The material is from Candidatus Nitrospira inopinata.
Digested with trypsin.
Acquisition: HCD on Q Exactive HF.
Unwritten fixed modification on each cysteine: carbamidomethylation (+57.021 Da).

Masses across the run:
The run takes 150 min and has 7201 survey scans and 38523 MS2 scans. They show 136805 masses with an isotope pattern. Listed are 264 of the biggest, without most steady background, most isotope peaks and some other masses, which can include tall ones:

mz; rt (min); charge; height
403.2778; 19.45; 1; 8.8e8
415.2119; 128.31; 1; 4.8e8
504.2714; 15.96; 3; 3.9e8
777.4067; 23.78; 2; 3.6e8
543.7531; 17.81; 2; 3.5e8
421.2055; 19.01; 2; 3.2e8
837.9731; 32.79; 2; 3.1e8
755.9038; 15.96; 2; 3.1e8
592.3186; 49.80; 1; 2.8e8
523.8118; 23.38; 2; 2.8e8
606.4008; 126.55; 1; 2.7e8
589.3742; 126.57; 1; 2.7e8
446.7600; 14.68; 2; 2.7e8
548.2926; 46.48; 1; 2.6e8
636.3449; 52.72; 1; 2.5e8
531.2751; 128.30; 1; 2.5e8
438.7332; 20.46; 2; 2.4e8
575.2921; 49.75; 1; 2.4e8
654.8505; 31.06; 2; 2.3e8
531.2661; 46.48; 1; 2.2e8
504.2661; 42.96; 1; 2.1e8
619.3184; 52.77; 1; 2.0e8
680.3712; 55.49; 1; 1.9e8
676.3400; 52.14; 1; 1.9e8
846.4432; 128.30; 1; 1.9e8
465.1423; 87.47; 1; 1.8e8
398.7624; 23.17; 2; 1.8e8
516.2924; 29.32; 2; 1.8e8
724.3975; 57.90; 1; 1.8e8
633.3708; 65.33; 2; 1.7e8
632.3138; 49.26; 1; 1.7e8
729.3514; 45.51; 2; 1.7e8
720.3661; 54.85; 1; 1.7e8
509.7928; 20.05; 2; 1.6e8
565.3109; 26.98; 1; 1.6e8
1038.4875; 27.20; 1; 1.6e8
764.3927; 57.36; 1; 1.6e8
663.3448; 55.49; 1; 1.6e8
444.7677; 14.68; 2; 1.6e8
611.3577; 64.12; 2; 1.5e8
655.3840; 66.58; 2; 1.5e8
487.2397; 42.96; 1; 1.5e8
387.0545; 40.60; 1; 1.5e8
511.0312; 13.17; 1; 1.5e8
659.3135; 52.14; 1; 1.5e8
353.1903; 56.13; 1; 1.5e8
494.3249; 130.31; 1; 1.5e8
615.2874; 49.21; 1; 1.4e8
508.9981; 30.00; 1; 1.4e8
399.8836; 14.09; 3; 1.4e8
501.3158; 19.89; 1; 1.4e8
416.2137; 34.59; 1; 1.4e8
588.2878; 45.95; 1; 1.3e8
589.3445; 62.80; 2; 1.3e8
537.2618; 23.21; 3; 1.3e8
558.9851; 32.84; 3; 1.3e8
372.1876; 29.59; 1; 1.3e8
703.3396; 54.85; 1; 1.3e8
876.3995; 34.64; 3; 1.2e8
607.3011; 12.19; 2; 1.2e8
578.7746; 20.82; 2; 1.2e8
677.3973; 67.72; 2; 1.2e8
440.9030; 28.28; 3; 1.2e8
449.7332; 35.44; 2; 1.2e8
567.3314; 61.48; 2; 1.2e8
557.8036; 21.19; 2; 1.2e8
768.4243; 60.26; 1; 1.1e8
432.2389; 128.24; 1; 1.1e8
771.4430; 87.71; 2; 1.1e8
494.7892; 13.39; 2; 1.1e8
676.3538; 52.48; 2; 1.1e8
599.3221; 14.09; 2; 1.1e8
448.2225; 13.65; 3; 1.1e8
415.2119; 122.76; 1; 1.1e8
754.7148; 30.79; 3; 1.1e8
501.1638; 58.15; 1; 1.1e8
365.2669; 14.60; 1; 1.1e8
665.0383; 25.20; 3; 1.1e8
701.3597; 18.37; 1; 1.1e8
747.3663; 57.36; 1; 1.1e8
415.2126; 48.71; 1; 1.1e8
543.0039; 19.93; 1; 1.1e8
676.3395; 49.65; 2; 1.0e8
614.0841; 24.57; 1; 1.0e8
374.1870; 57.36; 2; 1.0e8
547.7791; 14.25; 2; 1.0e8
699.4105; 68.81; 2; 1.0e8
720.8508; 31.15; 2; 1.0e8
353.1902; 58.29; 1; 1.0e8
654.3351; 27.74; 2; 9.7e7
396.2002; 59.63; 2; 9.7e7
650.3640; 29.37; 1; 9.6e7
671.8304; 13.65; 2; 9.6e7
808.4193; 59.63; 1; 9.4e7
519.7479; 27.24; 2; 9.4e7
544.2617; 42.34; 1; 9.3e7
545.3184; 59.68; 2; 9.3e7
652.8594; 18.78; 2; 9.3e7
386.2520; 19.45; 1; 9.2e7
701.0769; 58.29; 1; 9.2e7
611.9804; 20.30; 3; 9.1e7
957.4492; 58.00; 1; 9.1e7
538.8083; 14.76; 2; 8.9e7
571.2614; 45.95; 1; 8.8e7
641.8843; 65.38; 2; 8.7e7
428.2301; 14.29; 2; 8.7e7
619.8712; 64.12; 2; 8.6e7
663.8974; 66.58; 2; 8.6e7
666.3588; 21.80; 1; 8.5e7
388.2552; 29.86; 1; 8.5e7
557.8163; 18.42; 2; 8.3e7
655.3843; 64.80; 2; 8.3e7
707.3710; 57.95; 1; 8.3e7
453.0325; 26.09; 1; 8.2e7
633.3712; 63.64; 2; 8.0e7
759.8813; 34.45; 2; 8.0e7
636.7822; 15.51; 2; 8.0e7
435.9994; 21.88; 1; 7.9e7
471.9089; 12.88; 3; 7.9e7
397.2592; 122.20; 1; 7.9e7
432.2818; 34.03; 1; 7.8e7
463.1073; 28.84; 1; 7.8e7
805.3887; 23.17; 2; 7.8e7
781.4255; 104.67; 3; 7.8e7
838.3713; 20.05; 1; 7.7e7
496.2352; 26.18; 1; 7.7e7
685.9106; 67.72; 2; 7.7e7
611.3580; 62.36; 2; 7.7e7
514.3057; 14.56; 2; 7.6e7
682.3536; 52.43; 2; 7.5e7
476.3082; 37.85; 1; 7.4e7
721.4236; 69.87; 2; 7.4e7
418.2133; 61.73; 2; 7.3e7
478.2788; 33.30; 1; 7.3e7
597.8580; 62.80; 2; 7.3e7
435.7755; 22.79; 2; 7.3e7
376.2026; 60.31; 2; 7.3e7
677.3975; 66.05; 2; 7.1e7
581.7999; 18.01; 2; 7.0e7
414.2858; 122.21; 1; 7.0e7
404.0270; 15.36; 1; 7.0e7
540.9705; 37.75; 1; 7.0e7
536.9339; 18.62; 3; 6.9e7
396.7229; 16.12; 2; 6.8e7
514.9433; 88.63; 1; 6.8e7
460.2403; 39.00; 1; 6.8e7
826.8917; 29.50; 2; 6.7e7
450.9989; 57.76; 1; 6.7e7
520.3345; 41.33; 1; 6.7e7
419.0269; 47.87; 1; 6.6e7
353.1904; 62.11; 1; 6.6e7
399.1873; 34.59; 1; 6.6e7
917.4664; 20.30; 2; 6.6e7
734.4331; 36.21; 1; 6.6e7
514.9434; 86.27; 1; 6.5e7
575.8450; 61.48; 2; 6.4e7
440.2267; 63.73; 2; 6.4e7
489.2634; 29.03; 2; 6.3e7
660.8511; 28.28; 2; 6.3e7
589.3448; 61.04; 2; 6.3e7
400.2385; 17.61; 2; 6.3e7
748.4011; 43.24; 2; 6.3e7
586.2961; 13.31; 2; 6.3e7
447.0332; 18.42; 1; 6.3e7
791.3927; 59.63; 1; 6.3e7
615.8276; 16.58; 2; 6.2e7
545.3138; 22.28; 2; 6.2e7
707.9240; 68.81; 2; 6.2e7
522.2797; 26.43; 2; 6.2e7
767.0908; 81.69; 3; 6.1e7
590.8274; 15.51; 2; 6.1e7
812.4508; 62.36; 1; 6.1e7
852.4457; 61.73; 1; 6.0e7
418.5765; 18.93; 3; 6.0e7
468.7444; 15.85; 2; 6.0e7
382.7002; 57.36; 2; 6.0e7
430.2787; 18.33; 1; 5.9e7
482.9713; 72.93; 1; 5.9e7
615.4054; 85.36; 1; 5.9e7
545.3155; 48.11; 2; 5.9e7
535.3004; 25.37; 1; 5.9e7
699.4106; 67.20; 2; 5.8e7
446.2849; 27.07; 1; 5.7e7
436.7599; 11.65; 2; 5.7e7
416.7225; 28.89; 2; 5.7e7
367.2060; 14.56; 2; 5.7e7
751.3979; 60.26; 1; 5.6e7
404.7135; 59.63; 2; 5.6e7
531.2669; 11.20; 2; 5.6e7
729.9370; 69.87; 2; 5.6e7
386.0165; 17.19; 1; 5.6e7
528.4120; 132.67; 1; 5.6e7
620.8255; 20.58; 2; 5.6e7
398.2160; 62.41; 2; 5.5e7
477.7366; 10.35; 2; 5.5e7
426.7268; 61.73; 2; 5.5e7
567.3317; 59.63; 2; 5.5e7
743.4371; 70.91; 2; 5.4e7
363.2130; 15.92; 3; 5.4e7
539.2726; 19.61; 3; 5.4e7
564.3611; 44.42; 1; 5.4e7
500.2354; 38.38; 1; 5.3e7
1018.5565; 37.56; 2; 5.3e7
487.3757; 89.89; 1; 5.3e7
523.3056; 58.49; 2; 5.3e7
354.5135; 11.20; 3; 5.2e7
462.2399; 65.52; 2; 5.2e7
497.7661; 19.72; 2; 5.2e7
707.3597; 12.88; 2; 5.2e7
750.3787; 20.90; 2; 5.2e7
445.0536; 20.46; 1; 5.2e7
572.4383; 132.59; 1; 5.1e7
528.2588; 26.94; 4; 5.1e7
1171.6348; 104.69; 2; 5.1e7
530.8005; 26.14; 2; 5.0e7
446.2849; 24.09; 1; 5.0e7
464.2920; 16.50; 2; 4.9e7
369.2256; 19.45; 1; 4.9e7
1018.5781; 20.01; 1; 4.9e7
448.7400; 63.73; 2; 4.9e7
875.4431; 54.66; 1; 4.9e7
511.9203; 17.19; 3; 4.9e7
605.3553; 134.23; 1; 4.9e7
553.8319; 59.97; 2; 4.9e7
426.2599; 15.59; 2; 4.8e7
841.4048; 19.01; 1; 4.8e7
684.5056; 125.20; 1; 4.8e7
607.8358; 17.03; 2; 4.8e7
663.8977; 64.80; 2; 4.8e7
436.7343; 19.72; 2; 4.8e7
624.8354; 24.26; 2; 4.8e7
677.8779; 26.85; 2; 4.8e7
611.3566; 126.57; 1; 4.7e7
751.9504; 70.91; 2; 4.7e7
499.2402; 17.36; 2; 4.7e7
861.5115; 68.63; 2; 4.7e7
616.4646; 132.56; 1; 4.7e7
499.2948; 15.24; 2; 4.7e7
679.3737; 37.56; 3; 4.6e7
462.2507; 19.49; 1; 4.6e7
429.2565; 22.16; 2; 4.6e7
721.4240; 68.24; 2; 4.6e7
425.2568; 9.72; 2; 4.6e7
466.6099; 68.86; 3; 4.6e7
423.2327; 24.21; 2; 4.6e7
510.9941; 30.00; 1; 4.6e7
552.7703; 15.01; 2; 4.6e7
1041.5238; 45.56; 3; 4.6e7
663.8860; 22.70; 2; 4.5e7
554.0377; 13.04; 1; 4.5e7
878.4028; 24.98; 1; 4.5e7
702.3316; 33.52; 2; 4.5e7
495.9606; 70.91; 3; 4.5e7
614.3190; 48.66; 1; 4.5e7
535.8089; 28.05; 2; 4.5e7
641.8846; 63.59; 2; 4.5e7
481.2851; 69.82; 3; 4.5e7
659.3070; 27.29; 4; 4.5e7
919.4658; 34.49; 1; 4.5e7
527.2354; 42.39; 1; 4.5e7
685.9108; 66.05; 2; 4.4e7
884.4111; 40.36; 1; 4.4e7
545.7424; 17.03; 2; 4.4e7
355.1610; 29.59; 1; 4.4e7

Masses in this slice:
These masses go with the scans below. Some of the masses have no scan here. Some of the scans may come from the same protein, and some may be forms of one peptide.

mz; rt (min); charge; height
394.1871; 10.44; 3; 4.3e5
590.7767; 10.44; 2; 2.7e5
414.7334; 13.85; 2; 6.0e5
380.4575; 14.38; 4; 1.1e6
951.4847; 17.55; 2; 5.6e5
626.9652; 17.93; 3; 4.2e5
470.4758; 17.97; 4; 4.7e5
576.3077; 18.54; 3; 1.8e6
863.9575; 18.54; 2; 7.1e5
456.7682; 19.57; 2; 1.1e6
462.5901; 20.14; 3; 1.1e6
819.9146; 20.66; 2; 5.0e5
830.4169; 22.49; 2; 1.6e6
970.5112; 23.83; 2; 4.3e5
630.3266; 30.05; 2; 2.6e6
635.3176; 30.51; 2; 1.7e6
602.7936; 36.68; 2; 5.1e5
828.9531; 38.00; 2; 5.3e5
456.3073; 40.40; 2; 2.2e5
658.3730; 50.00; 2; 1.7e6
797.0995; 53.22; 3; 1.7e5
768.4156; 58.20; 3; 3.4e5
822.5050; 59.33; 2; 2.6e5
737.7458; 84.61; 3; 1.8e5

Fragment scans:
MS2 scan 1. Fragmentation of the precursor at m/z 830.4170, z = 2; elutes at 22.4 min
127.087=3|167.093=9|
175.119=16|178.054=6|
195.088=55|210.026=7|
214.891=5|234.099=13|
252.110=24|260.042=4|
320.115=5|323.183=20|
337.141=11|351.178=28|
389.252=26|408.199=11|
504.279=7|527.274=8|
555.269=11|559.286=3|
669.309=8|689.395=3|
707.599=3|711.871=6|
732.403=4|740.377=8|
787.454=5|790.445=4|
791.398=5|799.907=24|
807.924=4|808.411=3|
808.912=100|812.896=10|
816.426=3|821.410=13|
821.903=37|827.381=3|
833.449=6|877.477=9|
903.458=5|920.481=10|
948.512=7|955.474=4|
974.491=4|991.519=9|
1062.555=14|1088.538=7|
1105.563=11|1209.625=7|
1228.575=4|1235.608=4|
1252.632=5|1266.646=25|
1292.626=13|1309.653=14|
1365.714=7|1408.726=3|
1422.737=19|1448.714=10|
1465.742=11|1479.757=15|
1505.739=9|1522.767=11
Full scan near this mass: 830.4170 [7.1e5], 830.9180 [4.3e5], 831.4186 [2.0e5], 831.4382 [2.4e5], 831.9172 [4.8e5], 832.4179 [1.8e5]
Peptide: HGGVGFNASTGK[Carbamyl]DLTR [65%]
From: Putative Peptidase M16 (NITINOP_1496, A0A0S4KQ42, Candidatus Nitrospira), if the peptide is right
Annotation:
mz,ion
167.093,a(2)
175.119,y(1)
195.088,b(2)
234.099,b(3)-H2O
252.110,b(3)
323.183,a(4)
351.178,b(4)
389.252,y(3)
408.199,b(5)
504.279,y(4)
527.274,a(6)
555.269,b(6)
669.309,b(7)
732.403,y(6)
816.426,y(7)-NH3
821.410,precursor-H2O²⁺
821.903,precursor-NH3²⁺
827.381,b(9)
833.449,y(7)
903.458,y(8)-NH3
920.481,y(8)
974.491,y(9)-NH3
991.519,y(9)
1088.538,y(10)-NH3
1105.563,y(10)
1235.608,y(11)-NH3
1252.632,y(11)
1292.626,y(12)-NH3
1309.653,y(12)
1408.726,y(13)
1448.714,y(14)-NH3
1465.742,y(14)
1505.739,y(15)-NH3
1522.767,y(15)

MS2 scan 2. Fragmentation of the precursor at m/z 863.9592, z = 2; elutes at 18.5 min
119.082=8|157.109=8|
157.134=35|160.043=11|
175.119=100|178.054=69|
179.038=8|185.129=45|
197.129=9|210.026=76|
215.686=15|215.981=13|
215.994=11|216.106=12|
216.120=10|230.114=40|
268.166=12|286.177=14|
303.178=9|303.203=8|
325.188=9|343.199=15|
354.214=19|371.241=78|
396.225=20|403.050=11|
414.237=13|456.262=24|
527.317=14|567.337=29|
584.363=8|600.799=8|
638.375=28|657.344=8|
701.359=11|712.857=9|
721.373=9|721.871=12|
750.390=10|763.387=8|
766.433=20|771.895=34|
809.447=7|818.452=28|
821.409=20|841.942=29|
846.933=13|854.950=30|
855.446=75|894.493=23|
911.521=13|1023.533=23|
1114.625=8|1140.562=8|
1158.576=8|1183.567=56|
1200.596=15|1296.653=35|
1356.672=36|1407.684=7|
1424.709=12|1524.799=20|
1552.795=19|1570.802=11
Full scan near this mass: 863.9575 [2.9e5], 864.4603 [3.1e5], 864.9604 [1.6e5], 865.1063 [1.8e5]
Peptide: ALTQLCEQQAGRPVR [99%]
From: DNA polymerase III subunit gamma/tau (dnaX, A0A0S4KUG3, Candidatus Nitrospira)
Annotation:
mz,ion
157.109,y(1)-H2O
157.134,a(2)
175.119,y(1)
185.129,b(2)
197.129,internal PV
230.114,internal TQ
268.166,b(3)-H2O
286.177,b(3)
325.188,internal LTQ-H2O
343.199,internal LTQ
354.214,y(3)-NH3
371.241,y(3)
396.225,b(4)-H2O
414.237,b(4)
456.262,y(8)²⁺
527.317,b(5)
567.337,y(5)-NH3
584.363,y(5)
600.799,y(10)²⁺
638.375,y(6)-NH3
657.344,y(11)²⁺
712.857,y(12)-NH3²⁺
721.373,y(12)²⁺
721.871,y(12)²⁺ M+1
763.387,y(13)-NH3²⁺
766.433,y(7)-NH3
771.895,y(13)²⁺
854.950,precursor-H2O²⁺
855.446,precursor-NH3²⁺
894.493,y(8)-NH3
911.521,y(8)
1023.533,y(9)-NH3
1183.567,y(10)-NH3
1200.596,y(10)
1296.653,y(11)-NH3
1356.672,b(12)
1424.709,y(12)-NH3
1524.799,a(14)
1552.795,b(14)

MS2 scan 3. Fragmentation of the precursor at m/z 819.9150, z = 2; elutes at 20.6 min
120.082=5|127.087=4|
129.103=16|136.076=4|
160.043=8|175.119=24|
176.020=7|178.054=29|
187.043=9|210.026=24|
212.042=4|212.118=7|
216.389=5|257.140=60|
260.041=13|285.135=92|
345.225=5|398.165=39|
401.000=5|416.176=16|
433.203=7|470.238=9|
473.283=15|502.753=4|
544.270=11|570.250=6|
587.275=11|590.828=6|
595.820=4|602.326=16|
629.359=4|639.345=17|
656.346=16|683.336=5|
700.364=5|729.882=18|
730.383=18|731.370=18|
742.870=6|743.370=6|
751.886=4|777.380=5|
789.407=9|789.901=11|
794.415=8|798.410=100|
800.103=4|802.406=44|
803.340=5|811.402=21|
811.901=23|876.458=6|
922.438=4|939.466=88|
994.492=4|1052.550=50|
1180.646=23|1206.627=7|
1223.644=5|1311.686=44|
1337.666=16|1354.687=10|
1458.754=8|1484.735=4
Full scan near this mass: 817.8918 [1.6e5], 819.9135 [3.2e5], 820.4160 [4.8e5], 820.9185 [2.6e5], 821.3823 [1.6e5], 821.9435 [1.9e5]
Peptide: unassigned

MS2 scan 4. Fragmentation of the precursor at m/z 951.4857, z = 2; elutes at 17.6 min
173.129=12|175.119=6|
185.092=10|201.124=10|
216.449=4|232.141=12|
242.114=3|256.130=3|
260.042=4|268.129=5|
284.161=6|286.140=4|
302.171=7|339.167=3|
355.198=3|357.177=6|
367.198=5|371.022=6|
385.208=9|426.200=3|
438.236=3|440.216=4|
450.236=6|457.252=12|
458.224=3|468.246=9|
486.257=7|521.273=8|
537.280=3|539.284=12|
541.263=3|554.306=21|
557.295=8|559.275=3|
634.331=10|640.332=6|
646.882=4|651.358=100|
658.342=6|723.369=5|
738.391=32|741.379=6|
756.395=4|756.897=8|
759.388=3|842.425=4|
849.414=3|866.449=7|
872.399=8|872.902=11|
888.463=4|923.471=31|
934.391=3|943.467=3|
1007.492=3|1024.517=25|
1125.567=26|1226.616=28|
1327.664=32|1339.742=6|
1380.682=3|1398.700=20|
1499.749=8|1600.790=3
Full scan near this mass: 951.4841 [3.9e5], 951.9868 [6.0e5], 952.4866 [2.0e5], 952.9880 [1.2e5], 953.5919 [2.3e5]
Peptide: SLTTTATTTTGQSPPPQGR [99%]
From: DNA polymerase III subunit gamma/tau (dnaX, A0A0S4KUG3, Candidatus Nitrospira)
Annotation:
mz,ion
173.129,a(2)
175.119,y(1)
185.092,internal SP
201.124,b(2)
232.141,y(2)
284.161,b(3)-H2O
302.171,b(3)
385.208,b(4)-H2O
457.252,y(4)
486.257,b(5)-H2O
537.280,y(5)-NH3
554.306,y(5)
557.295,b(6)-H2O
634.331,y(6)-NH3
651.358,y(6)
658.342,b(7)-H2O
738.391,y(7)
741.379,y(15)-H2O²⁺
759.388,b(8)-H2O
842.425,y(17)-H2O²⁺
866.449,y(8)
923.471,y(9)
1007.492,y(10)-NH3
1024.517,y(10)
1125.567,y(11)
1226.616,y(12)
1327.664,y(13)
1380.682,y(14)-H2O
1398.700,y(14)
1499.749,y(15)
1600.790,y(16)

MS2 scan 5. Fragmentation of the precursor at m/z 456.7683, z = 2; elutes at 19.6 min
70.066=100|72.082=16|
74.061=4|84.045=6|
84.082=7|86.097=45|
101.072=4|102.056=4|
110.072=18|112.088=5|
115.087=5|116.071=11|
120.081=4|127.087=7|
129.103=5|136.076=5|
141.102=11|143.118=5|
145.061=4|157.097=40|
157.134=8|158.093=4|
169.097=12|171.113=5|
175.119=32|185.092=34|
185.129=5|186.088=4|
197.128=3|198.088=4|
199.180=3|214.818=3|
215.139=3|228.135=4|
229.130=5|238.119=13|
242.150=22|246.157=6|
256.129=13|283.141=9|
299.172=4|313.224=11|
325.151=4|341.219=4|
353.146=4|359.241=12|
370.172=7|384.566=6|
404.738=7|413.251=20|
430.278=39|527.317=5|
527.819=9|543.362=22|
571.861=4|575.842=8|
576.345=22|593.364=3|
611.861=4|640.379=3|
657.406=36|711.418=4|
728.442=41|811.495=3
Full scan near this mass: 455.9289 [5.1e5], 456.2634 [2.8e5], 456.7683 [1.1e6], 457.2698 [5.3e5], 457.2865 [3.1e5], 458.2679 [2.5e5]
Peptide: SPANLALAR [99%]
From: Bifunctional protein PutA (putA, A0A0S4KRZ3, Candidatus Nitrospira)
Annotation:
mz,ion
70.066,Imm-P
86.097,Imm-L/I
112.088,Imm-R-NH3
141.102,internal PA-CO
157.097,a(2)
157.134,internal LA-CO
158.093,y(1)-NH3
169.097,internal PA
175.119,y(1)
185.092,b(2)
185.129,internal LA
186.088,internal AN
228.135,a(3)
229.130,y(2)-NH3
238.119,b(3)-H2O
246.157,y(2)
256.129,b(3)
283.141,internal PAN
299.172,internal ANL
353.146,b(4)-NH3
359.241,y(3)
370.172,b(4)
404.738,y(8)-NH3²⁺
413.251,y(8)²⁺
430.278,y(4)
543.362,y(5)
640.379,y(6)-NH3
657.406,y(6)
711.418,y(7)-NH3
728.442,y(7)

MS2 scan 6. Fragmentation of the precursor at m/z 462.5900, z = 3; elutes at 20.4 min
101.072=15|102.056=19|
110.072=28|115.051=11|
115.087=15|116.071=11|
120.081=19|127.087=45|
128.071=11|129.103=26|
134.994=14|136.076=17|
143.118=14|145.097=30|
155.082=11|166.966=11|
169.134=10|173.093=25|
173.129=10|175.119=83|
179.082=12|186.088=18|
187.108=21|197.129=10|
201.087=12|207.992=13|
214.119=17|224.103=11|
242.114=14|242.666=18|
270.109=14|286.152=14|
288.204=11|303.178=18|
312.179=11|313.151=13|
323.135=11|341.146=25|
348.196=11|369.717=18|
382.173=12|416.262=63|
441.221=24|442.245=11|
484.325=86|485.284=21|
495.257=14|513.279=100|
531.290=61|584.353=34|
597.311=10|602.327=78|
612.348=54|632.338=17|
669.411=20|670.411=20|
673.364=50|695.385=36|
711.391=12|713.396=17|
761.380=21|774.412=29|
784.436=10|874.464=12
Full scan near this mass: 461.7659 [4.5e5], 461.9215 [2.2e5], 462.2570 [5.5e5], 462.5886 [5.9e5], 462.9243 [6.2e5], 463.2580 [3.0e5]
Peptide: DRVAAVTAADIQR [99%]
From: Putative Peptidase M16 (NITINOP_1496, A0A0S4KQ42, Candidatus Nitrospira)
Annotation:
mz,ion
101.072,Imm-Q
145.097,internal TA-CO
155.082,internal TA-H2O
173.093,internal TA
175.119,y(1)
286.152,y(2)-NH3
303.178,y(2)
348.196,b(7)-H2O²⁺
416.262,y(3)
442.245,b(4)
485.284,a(5)
513.279,b(5)
531.290,y(4)
584.353,a(6)
602.327,y(5)
612.348,b(6)
673.364,y(6)
695.385,b(7)-H2O
713.396,b(7)
774.412,y(7)
784.436,b(8)

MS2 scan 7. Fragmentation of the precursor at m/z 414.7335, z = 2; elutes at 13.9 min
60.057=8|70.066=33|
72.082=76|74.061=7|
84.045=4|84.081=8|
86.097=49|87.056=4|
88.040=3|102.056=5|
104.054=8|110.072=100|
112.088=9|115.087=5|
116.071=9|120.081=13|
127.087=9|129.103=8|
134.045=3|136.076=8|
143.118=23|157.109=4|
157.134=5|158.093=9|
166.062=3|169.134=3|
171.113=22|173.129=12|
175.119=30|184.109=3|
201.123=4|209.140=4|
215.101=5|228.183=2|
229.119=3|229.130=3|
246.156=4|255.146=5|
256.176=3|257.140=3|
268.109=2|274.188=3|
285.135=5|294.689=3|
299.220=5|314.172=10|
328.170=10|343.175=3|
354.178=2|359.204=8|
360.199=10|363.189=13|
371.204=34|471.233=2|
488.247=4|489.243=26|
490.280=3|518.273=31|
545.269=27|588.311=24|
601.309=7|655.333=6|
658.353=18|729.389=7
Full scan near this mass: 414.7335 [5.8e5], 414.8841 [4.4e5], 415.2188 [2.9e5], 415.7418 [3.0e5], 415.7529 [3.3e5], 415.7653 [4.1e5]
Peptide: VALGESPR [99%]
From: Uncharacterized protein (NITINOP_2380, A0A0S4KVV1, Candidatus Nitrospira)
Annotation:
mz,ion
70.066,Imm-P
72.082,Imm-V
84.045,Imm-E-H2O
86.097,Imm-L/I
102.056,Imm-E
112.088,Imm-R-NH3
143.118,a(2)
157.109,y(1)-H2O
158.093,y(1)-NH3
171.113,b(2)
175.119,y(1)
255.146,y(2)-NH3
359.204,y(3)
488.247,y(4)
545.269,y(5)
658.353,y(6)
729.389,y(7)

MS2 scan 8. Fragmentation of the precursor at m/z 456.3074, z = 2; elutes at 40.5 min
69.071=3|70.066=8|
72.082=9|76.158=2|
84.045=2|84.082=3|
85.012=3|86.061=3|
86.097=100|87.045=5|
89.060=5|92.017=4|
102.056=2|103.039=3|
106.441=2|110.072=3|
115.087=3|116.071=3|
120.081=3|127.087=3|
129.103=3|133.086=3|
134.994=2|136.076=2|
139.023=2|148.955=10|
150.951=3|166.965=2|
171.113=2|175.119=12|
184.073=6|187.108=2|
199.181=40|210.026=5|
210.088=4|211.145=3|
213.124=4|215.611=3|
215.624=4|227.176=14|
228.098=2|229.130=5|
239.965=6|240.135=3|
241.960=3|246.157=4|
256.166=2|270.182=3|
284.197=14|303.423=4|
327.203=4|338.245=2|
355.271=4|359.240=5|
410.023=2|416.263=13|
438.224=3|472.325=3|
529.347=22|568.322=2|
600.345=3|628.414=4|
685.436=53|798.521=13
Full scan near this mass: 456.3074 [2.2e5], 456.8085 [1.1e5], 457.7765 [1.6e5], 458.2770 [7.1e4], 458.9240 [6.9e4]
Peptide: ILGVLGIAR [99%]
From: histidine kinase (NITINOP_3327, A0A0S4L0K4, Candidatus Nitrospira)
Annotation:
mz,ion
72.082,Imm-V
86.097,Imm-L/I
171.113,internal LG
175.119,y(1)
199.181,a(2)
227.176,b(2)
229.130,y(2)-NH3
246.157,y(2)
270.182,internal LGV
284.197,b(3)
327.203,internal GVLG
359.240,y(3)
416.263,y(4)
529.347,y(5)
628.414,y(6)
685.436,y(7)
798.521,y(8)

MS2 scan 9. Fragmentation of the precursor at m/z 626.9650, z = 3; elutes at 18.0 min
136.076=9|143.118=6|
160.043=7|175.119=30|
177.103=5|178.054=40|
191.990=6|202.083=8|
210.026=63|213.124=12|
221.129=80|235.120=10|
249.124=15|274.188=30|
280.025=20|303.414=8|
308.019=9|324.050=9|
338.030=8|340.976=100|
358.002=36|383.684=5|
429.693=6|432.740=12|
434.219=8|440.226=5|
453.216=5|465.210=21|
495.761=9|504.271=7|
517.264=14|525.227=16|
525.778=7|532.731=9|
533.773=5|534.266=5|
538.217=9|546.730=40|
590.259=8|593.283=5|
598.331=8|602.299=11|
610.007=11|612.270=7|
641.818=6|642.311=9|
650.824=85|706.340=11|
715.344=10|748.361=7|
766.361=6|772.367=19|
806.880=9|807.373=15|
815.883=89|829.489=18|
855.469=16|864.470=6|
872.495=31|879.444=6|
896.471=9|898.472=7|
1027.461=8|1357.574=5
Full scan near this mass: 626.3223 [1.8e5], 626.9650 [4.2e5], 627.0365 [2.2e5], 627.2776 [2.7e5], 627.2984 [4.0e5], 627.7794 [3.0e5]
Peptide: TFSNEPHSDFSRAEVR [99%]
From: Bifunctional protein PutA (putA, A0A0S4KRZ3, Candidatus Nitrospira)
Annotation:
mz,ion
175.119,y(1)
202.083,internal SN
221.129,a(2)
235.120,internal PH
249.124,b(2)
274.188,y(2)
432.740,y(7)²⁺
533.773,y(9)²⁺
593.283,y(15)³⁺
602.299,y(10)²⁺
641.818,y(11)-H2O²⁺
642.311,y(11)-NH3²⁺
650.824,y(11)²⁺
706.340,y(12)-H2O²⁺
715.344,y(12)²⁺
772.367,y(13)²⁺
806.880,y(14)-H2O²⁺
807.373,y(14)-NH3²⁺
815.883,y(14)²⁺
864.470,y(7)

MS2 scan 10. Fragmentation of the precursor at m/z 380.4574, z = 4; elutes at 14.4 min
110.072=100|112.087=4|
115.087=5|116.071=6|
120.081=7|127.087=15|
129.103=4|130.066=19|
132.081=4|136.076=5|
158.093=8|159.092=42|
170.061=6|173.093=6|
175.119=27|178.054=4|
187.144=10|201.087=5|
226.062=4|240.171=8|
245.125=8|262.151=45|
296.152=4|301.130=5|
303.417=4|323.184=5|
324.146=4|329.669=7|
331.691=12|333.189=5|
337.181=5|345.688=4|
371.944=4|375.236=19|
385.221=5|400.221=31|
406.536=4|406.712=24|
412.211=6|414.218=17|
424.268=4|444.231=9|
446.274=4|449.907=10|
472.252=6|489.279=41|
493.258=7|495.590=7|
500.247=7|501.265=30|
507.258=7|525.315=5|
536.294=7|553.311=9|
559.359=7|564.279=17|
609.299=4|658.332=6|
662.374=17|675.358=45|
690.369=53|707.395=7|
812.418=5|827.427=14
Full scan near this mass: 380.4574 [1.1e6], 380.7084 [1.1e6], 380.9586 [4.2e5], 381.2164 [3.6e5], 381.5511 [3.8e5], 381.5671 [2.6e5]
Peptide: K[Carbamyl]LREHHWNISR [60%]; [Carbamyl]-KLREHHWNISR [25%]
The doubt is over which residue is modified.
From: Nitrogen assimilation regulatory protein NtrX (ntrX, A0A0S4KRX8, Candidatus Nitrospira)
Annotation, taking the likeliest candidate:
mz,ion
110.072,Imm-H
112.087,Imm-R-NH3
158.093,y(1)-NH3
159.092,Imm-W
175.119,y(1)
245.125,y(2)-NH3
262.151,y(2)
296.152,internal HW-CO
301.130,internal WN
324.146,internal HW
329.669,y(5)-NH3²⁺
345.688,b(5)-NH3²⁺
375.236,y(3)
406.712,y(6)²⁺
412.211,y(9)³⁺
414.218,b(6)-NH3²⁺
424.268,b(3)-NH3
449.907,y(10)³⁺
472.252,y(4)-NH3
489.279,y(4)
507.258,b(7)-NH3²⁺
536.294,internal LREH
553.311,b(4)-NH3
564.279,b(8)-NH3²⁺
609.299,y(9)-NH3²⁺
658.332,y(5)-NH3
675.358,y(5)
690.369,b(5)-NH3
707.395,b(5)
812.418,y(6)
827.427,b(6)-NH3

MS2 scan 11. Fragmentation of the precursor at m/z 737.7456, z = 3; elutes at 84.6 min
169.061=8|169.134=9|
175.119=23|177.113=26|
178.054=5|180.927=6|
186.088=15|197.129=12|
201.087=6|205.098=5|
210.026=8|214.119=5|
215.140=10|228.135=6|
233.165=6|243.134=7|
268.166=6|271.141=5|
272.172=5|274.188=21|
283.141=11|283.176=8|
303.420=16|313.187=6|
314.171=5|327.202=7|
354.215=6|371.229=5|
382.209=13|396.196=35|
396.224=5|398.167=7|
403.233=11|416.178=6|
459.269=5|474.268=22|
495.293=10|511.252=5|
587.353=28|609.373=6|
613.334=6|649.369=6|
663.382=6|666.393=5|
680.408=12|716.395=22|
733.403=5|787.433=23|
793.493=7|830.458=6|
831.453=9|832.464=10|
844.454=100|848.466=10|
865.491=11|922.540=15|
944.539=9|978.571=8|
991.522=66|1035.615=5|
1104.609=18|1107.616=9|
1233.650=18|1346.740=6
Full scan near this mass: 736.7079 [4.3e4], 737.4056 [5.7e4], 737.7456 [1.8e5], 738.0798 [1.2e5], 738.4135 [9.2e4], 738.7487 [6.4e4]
Peptide: ANPVIK[Carbamyl]QAIEIFGAELAEVR [90%]
From: DNA polymerase III subunit gamma/tau (dnaX, A0A0S4KUG3, Candidatus Nitrospira)
Annotation:
mz,ion
169.061,b(2)-NH3
169.134,internal PV-CO
175.119,y(1)
186.088,b(2)
197.129,internal PV
201.087,internal AE
205.098,internal FG
215.140,internal IE-CO
243.134,internal IE
274.188,y(2)
283.141,b(3)
313.187,internal QAI
314.171,internal AIE
354.215,a(4)
382.209,b(4)
403.233,y(3)
474.268,y(4)
495.293,b(5)
587.353,y(5)
609.373,internal PVIK[Carbamyl]Q
649.369,b(6)-NH3
666.393,b(6)
680.408,internal PVIK[Carbamyl]QA
716.395,y(6)
787.433,y(7)
844.454,y(8)
848.466,b(8)-NH3
865.491,b(8)
978.571,b(9)
991.522,y(9)
1104.609,y(10)
1107.616,b(10)
1233.650,y(11)
1346.740,y(12)

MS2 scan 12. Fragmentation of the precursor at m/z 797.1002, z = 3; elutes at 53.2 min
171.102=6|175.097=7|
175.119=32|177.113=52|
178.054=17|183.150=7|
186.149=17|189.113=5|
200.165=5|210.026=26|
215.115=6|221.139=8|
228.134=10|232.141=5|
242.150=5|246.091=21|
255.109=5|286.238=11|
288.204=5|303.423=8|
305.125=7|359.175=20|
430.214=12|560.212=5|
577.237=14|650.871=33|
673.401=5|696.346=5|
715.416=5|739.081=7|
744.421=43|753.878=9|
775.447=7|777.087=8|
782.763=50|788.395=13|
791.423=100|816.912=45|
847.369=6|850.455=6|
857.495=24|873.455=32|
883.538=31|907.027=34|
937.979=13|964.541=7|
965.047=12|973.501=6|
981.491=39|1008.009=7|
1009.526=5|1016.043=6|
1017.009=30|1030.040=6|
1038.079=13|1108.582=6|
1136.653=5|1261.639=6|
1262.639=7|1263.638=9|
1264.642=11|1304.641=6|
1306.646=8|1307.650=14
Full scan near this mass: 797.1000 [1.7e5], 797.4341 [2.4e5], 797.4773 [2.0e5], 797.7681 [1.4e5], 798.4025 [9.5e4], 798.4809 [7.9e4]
Peptide: [Carbamyl]-DRFDVGNLYLNRPITGALVGR [60%]
From: Bifunctional protein PutA (putA, A0A0S4KRZ3, Candidatus Nitrospira), if the peptide is right
Annotation:
mz,ion
175.119,y(1)
215.115,y(2)-NH3
232.141,y(2)
242.150,internal GAL
560.212,b(4)-NH3
577.237,b(4)
673.401,y(7)
715.416,y(13)²⁺
744.421,y(20)³⁺
753.878,b(12)²⁺
791.423,precursor-NH3³⁺
847.369,b(7)
857.495,y(16)²⁺
883.538,y(9)
907.027,y(17)²⁺
937.979,b(16)²⁺
964.541,y(18)²⁺
965.047,y(18)²⁺ M+1
973.501,b(17)²⁺
1030.040,b(18)²⁺
1038.079,y(19)²⁺
1136.653,y(11)-NH3

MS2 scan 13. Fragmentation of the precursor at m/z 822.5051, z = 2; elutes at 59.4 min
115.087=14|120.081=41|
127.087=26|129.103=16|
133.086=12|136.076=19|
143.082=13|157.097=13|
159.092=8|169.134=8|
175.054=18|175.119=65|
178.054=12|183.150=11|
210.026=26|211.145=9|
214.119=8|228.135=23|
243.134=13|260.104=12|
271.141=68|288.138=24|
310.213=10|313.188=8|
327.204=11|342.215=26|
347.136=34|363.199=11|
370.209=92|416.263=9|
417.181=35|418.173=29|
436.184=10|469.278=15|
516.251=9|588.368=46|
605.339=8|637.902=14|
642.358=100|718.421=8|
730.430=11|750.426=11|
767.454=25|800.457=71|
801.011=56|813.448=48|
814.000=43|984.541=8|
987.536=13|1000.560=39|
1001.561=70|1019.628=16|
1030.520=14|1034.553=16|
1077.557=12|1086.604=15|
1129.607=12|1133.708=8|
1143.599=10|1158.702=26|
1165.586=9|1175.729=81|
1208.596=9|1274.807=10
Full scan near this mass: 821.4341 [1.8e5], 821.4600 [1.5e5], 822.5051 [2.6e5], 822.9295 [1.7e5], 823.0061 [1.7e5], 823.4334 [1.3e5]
Peptide: [Carbamyl]-LNVVPIVVPPLRER [40%]
From: Nitrogen assimilation regulatory protein NtrX (ntrX, A0A0S4KRX8, Candidatus Nitrospira), if the peptide is right
Annotation:
mz,ion
129.103,a(1)
157.097,b(1)
175.119,y(1)
271.141,b(2)
310.213,internal VPI
313.188,internal NVV
342.215,a(3)
370.209,b(3)
469.278,b(4)
588.368,y(10)²⁺
637.902,y(11)²⁺
750.426,y(6)-NH3
767.454,y(6)
1158.702,y(10)-NH3
1175.729,y(10)
1274.807,y(11)

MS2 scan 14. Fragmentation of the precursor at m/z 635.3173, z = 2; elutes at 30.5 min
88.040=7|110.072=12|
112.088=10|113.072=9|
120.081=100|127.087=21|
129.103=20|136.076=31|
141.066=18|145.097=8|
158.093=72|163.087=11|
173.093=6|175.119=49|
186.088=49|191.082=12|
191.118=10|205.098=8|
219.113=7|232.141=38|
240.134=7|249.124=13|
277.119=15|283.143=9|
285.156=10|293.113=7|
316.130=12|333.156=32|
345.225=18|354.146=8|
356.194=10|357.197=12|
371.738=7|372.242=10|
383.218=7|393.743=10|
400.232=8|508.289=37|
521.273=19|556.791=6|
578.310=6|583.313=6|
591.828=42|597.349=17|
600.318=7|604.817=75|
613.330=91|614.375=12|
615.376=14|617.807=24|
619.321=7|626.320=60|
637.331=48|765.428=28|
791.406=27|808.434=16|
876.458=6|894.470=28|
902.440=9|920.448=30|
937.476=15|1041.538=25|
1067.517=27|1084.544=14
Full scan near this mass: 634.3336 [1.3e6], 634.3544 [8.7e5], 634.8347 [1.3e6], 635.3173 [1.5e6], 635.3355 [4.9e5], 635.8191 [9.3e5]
Peptide: NAFEK[Carbamyl]EYIGR [85%]
From: Nitrogen assimilation regulatory protein NtrX (ntrX, A0A0S4KRX8, Candidatus Nitrospira)
Annotation:
mz,ion
112.088,Imm-R-NH3
120.081,Imm-F
136.076,Imm-Y
158.093,a(2)
175.119,y(1)
186.088,b(2)
191.118,internal AF-CO
219.113,internal AF
232.141,y(2)
249.124,internal FE-CO
277.119,internal FE
293.113,internal EY
316.130,b(3)-NH3
333.156,b(3)
345.225,y(3)
508.289,y(4)
619.321,y(5)-H2O
637.331,y(5)
791.406,y(6)-NH3
808.434,y(6)
920.448,y(7)-NH3
937.476,y(7)
1067.517,y(8)-NH3
1084.544,y(8)

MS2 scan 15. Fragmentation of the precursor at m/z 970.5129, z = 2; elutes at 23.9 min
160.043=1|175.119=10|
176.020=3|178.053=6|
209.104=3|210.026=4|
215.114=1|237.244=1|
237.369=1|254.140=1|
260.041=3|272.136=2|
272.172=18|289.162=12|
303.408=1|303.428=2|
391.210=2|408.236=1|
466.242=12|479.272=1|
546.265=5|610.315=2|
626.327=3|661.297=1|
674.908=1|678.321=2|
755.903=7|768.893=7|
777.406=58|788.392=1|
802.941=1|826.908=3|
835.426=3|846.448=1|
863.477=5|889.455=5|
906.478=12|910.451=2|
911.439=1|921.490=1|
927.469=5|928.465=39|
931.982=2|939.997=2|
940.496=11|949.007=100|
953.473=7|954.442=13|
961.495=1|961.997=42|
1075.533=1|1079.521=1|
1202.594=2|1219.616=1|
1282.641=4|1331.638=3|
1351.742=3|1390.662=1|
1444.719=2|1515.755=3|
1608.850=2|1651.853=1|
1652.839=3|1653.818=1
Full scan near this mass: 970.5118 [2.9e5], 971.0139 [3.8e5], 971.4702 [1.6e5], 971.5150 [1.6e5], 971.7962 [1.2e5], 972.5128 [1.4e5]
Peptide: VK[Carbamyl]HALEQFRLEQENR [45%]; [Carbamyl]-VKHALEQFRLEQENR [45%]
The doubt is over which residue is modified.
From: Nitrogen assimilation regulatory protein NtrX (ntrX, A0A0S4KRX8, Candidatus Nitrospira)
Annotation, taking the likeliest candidate:
mz,ion
175.119,y(1)
272.136,y(2)-NH3
289.162,y(2)
391.210,b(3)-NH3
408.236,b(3)
479.272,b(4)
546.265,y(4)
610.315,y(9)²⁺
788.392,y(6)
826.908,y(13)-NH3²⁺
835.426,y(13)²⁺
927.469,y(7)-NH3
961.495,precursor-H2O²⁺
961.997,precursor-NH3²⁺
1202.594,y(9)-NH3
1219.616,y(9)
1331.638,y(10)-NH3
1444.719,y(11)-NH3
1515.755,y(12)-NH3
1651.853,b(13)

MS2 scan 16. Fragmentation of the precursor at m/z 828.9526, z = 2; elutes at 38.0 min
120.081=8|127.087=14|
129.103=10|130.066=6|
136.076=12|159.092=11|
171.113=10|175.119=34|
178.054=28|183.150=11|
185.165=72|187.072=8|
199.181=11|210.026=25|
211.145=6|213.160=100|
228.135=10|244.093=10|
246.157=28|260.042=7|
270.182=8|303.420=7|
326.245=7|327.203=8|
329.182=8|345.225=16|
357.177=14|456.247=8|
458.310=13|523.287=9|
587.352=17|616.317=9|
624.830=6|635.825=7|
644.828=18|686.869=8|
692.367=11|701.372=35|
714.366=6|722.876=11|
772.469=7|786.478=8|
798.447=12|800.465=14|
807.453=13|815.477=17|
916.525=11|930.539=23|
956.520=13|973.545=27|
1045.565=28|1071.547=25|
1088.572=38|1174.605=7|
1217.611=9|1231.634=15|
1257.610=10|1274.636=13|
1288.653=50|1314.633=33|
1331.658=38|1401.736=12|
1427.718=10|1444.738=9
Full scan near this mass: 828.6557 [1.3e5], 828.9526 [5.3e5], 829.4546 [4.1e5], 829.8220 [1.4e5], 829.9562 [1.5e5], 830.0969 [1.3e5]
Peptide: no confident match

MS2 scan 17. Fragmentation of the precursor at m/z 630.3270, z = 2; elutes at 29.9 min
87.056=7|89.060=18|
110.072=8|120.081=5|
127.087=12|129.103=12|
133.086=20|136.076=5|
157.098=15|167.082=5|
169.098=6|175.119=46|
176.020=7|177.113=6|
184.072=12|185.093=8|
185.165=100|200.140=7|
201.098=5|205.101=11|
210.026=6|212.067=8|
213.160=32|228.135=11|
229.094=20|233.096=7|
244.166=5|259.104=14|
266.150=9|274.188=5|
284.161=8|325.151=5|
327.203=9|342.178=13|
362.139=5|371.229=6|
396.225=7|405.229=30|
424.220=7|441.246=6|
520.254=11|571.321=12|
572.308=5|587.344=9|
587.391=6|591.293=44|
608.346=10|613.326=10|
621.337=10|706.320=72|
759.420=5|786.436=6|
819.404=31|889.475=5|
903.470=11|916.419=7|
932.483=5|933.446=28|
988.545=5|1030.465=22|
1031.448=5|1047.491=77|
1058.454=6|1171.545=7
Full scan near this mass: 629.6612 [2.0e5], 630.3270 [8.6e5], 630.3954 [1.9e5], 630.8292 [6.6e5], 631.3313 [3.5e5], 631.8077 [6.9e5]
Peptide: VINNLDADMVR [99%]
From: Putative Peptidase M16 (NITINOP_1496, A0A0S4KQ42, Candidatus Nitrospira)
Annotation:
mz,ion
87.056,Imm-N
175.119,y(1)
185.165,a(2)
200.140,internal IN-CO
201.098,internal NN-CO
213.160,b(2)
228.135,internal IN
229.094,internal NN
274.188,y(2)
327.203,b(3)
342.178,internal INN
405.229,y(3)
424.220,b(4)-NH3
441.246,b(4)
520.254,y(4)
591.293,y(5)
706.320,y(6)
819.404,y(7)
916.419,y(8)-NH3
933.446,y(8)
1030.465,y(9)-NH3
1047.491,y(9)

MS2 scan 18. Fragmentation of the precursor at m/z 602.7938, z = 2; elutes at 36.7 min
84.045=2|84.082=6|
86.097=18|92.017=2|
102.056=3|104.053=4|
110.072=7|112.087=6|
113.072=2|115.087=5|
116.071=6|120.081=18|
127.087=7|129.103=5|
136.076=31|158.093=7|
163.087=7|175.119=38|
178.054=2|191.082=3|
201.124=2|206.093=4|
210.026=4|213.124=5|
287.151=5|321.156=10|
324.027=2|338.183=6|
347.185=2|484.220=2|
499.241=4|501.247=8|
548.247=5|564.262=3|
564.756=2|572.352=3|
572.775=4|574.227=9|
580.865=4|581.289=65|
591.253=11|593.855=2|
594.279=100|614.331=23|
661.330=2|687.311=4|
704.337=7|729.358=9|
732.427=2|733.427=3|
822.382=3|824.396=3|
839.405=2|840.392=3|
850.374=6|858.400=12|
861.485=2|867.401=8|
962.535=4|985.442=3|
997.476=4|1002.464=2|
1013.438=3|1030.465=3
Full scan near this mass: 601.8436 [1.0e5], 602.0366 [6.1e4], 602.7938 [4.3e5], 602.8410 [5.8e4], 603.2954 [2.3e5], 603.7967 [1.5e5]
Peptide: [Carbamyl]-FREDLYYR [85%]
From: Nitrogen assimilation regulatory protein NtrX (ntrX, A0A0S4KRX8, Candidatus Nitrospira)
Annotation:
mz,ion
84.045,Imm-E-H2O
86.097,Imm-L/I
102.056,Imm-E
112.087,Imm-R-NH3
120.081,Imm-F
136.076,Imm-Y
158.093,y(1)-NH3
163.087,a(1)
175.119,y(1)
191.082,b(1)
321.156,y(2)-NH3
338.183,y(2)
347.185,b(2)
484.220,y(3)-NH3
499.241,y(7)-NH3²⁺
501.247,y(3)
574.227,b(4)-NH3
591.253,b(4)
594.279,precursor-NH3²⁺
614.331,y(4)
687.311,b(5)-NH3
704.337,b(5)
729.358,y(5)
839.405,a(6)
840.392,y(6)-H2O
850.374,b(6)-NH3
858.400,y(6)
867.401,b(6)
997.476,y(7)-NH3
1002.464,a(7)
1013.438,b(7)-NH3
1030.465,b(7)

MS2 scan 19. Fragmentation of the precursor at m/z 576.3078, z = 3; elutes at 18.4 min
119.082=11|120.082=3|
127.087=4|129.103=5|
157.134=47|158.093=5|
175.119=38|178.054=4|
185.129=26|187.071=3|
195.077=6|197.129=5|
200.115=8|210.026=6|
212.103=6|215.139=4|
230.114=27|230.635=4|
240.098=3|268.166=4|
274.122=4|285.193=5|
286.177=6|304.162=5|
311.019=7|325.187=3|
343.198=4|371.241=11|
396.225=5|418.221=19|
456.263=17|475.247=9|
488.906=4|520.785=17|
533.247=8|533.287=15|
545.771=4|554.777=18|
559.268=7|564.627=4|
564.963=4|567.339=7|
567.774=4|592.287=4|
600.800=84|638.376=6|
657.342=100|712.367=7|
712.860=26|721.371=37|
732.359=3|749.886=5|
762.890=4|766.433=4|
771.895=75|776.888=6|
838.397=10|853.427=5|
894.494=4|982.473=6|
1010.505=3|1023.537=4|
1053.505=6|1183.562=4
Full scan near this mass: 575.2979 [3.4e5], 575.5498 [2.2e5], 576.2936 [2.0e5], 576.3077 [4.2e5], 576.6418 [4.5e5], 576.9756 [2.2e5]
Same neutral mass as scan 2, in a different charge state and at about the same time. The peaks in common include that scan's b(3), y(1), y(3), y(8)²⁺, y(10)²⁺, y(11)²⁺, y(12)²⁺ and y(13)²⁺.
Peptide: ALTQLCEQQAGRPVR [99%]
From: DNA polymerase III subunit gamma/tau (dnaX, A0A0S4KUG3, Candidatus Nitrospira)
Annotation:
mz,ion
157.134,a(2)
158.093,y(1)-NH3
175.119,y(1)
185.129,b(2)
197.129,internal PV
212.103,internal TQ-H2O
215.139,internal LT
230.114,internal TQ
268.166,b(3)-H2O
274.122,internal LC
286.177,b(3)
325.187,internal LTQ-H2O
343.198,internal LTQ
371.241,y(3)
396.225,b(4)-H2O
456.263,y(8)²⁺
520.785,y(9)²⁺
567.339,y(5)-NH3
592.287,y(10)-NH3²⁺
600.800,y(10)²⁺
638.376,y(6)-NH3
657.342,y(11)²⁺
712.367,y(12)-H2O²⁺
712.860,y(12)-NH3²⁺
721.371,y(12)²⁺
762.890,y(13)-H2O²⁺
766.433,y(7)-NH3
771.895,y(13)²⁺
894.494,y(8)-NH3
1023.537,y(9)-NH3

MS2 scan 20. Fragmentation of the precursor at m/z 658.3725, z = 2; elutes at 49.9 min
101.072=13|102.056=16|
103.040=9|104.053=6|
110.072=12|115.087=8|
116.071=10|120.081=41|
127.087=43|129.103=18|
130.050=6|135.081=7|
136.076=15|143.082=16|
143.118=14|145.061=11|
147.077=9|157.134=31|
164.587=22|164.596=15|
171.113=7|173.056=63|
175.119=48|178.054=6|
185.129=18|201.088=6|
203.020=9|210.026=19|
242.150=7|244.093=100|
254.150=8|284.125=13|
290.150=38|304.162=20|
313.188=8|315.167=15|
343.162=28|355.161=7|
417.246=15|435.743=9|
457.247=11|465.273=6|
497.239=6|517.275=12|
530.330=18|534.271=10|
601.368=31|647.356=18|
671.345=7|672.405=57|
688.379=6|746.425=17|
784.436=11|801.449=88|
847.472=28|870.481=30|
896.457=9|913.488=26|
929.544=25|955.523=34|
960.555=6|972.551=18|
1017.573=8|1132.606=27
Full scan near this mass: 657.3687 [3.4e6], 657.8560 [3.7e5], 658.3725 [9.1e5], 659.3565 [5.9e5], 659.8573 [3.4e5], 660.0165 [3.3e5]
Peptide: LANGLTVLMVER [90%]
From: Putative Peptidase M16 (NITINOP_1496, A0A0S4KQ42, Candidatus Nitrospira)
Annotation:
mz,ion
102.056,Imm-E
104.053,Imm-M
157.134,a(2)
175.119,y(1)
185.129,b(2)
304.162,y(2)
534.271,y(4)
647.356,y(5)
746.425,y(6)
847.472,y(7)
960.555,y(8)
1017.573,y(9)

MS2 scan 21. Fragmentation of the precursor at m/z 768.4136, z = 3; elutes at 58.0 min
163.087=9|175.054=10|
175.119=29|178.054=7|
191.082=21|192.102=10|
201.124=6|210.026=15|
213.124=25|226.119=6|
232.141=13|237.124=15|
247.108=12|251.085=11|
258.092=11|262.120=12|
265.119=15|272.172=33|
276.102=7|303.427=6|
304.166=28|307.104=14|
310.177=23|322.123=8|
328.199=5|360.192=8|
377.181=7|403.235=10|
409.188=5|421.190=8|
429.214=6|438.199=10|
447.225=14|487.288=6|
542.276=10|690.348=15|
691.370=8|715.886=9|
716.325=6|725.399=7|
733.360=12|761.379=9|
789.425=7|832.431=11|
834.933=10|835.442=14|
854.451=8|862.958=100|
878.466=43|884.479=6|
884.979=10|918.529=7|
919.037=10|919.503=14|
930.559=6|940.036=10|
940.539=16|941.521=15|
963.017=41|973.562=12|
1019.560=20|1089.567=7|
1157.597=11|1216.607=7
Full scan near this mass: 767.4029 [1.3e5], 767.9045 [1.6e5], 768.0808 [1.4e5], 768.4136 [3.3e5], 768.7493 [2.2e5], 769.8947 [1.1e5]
Peptide: YTISLPSNRLPLWAAIESDR with an M+1 precursor [90%]
From: Putative Peptidase M16 (NITINOP_1496, A0A0S4KQ42, Candidatus Nitrospira)
Annotation:
mz,ion
175.119,y(1)
237.124,a(2)
247.108,b(2)-H2O
265.119,b(2)
360.192,b(3)-H2O
377.181,y(3)
447.225,b(4)-H2O
690.348,y(6)
761.379,y(7)
854.451,y(15)-NH3²⁺
862.958,y(15)²⁺
919.503,y(16)²⁺
963.017,y(17)²⁺
1019.560,y(18)²⁺
1157.597,y(10)

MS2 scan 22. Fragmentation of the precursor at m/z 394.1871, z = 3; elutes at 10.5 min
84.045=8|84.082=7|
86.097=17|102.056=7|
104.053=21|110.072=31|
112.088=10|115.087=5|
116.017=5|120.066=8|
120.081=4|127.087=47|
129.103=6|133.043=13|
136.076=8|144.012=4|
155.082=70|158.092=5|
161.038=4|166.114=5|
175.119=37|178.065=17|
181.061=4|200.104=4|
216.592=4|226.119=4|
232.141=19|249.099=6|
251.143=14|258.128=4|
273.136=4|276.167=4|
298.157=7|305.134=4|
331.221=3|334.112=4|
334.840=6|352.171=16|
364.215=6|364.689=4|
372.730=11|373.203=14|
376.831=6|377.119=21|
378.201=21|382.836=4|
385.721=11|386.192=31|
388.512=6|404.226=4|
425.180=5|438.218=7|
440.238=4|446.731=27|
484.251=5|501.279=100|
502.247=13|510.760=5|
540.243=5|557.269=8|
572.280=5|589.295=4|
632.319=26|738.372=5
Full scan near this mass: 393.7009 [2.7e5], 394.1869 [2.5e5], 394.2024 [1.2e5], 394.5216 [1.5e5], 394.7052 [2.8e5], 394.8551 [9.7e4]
Peptide: CQHYNFRR [99%]
From: DNA polymerase III subunit gamma/tau (dnaX, A0A0S4KUG3, Candidatus Nitrospira)
Annotation:
mz,ion
84.045,Imm-Q-NH3
110.072,Imm-H
112.088,Imm-R-NH3
120.081,Imm-F
133.043,a(1)
136.076,Imm-Y
158.092,y(1)-NH3
166.114,y(2)²⁺
175.119,y(1)
298.157,y(6)³⁺
331.221,y(2)
378.201,y(5)²⁺
388.512,precursor-NH3³⁺
425.180,internal YNF
438.218,y(6)-NH3²⁺
446.731,y(6)²⁺
502.247,y(7)-NH3²⁺
510.760,y(7)²⁺
738.372,y(5)-NH3

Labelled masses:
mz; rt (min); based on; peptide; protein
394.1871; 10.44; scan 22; CQHYNFRR; dnaX
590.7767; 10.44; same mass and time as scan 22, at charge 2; CQHYNFRR; dnaX
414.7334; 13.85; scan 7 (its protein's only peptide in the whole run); VALGESPR; Uncharacterized protein (A0A0S4KVV1) (rests on one peptide)
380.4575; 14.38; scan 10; K[Carbamyl]LREHHWNISR (site uncertain); ntrX
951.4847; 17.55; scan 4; SLTTTATTTTGQSPPPQGR; dnaX
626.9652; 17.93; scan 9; TFSNEPHSDFSRAEVR; putA
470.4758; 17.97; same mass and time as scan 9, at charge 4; TFSNEPHSDFSRAEVR; putA
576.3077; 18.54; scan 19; ALTQLCEQQAGRPVR; dnaX
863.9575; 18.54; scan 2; ALTQLCEQQAGRPVR; dnaX
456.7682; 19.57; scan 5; SPANLALAR; putA
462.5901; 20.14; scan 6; DRVAAVTAADIQR; Putative Peptidase M16 (A0A0S4KQ42)
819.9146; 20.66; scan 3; not assigned; -
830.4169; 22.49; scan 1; HGGVGFNASTGK[Carbamyl]DLTR (uncertain); Putative Peptidase M16 (A0A0S4KQ42), if the peptide is right
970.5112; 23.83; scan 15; VK[Carbamyl]HALEQFRLEQENR (site uncertain); ntrX
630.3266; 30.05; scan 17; VINNLDADMVR; Putative Peptidase M16 (A0A0S4KQ42)
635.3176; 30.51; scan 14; NAFEK[Carbamyl]EYIGR; ntrX
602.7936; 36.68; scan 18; [Carbamyl]-FREDLYYR; ntrX
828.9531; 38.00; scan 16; not assigned; -
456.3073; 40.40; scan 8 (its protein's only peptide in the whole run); ILGVLGIAR; histidine kinase (A0A0S4L0K4) (rests on one peptide)
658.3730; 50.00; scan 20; LANGLTVLMVER; Putative Peptidase M16 (A0A0S4KQ42)
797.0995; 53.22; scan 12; [Carbamyl]-DRFDVGNLYLNRPITGALVGR (uncertain); putA, if the peptide is right
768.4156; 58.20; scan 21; YTISLPSNRLPLWAAIESDR with an M+1 precursor; Putative Peptidase M16 (A0A0S4KQ42)
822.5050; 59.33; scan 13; [Carbamyl]-LNVVPIVVPPLRER (only a guess); ntrX, if the peptide is right
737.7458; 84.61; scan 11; ANPVIK[Carbamyl]QAIEIFGAELAEVR; dnaX

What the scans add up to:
- Scans 2, 4, 11, 19 and 22: 4 peptides of DNA polymerase III subunit gamma/tau (dnaX, A0A0S4KUG3, Candidatus Nitrospira). These scans cover residues 170-177, 424-442, 530-544 and 581-600 of its 609 residues.
- Scans 5 and 9: 2 peptides of Bifunctional protein PutA (putA, A0A0S4KRZ3, Candidatus Nitrospira). These scans cover residues 471-486 and 916-924 of its 988 residues. Scan 12 may belong here too.
- Scans 6, 17, 20 and 21: 4 peptides of Putative Peptidase M16 (NITINOP_1496, A0A0S4KQ42, Candidatus Nitrospira). These scans cover residues 52-63, 194-213, 447-457 and 487-499 of its 533 residues. Scan 1 may belong here too.
- Scans 10, 14, 15 and 18: 4 peptides of Nitrogen assimilation regulatory protein NtrX (ntrX, A0A0S4KRX8, Candidatus Nitrospira). These scans cover residues 114-128, 293-300 and 419-439 of its 466 residues. Scan 13 may belong here too.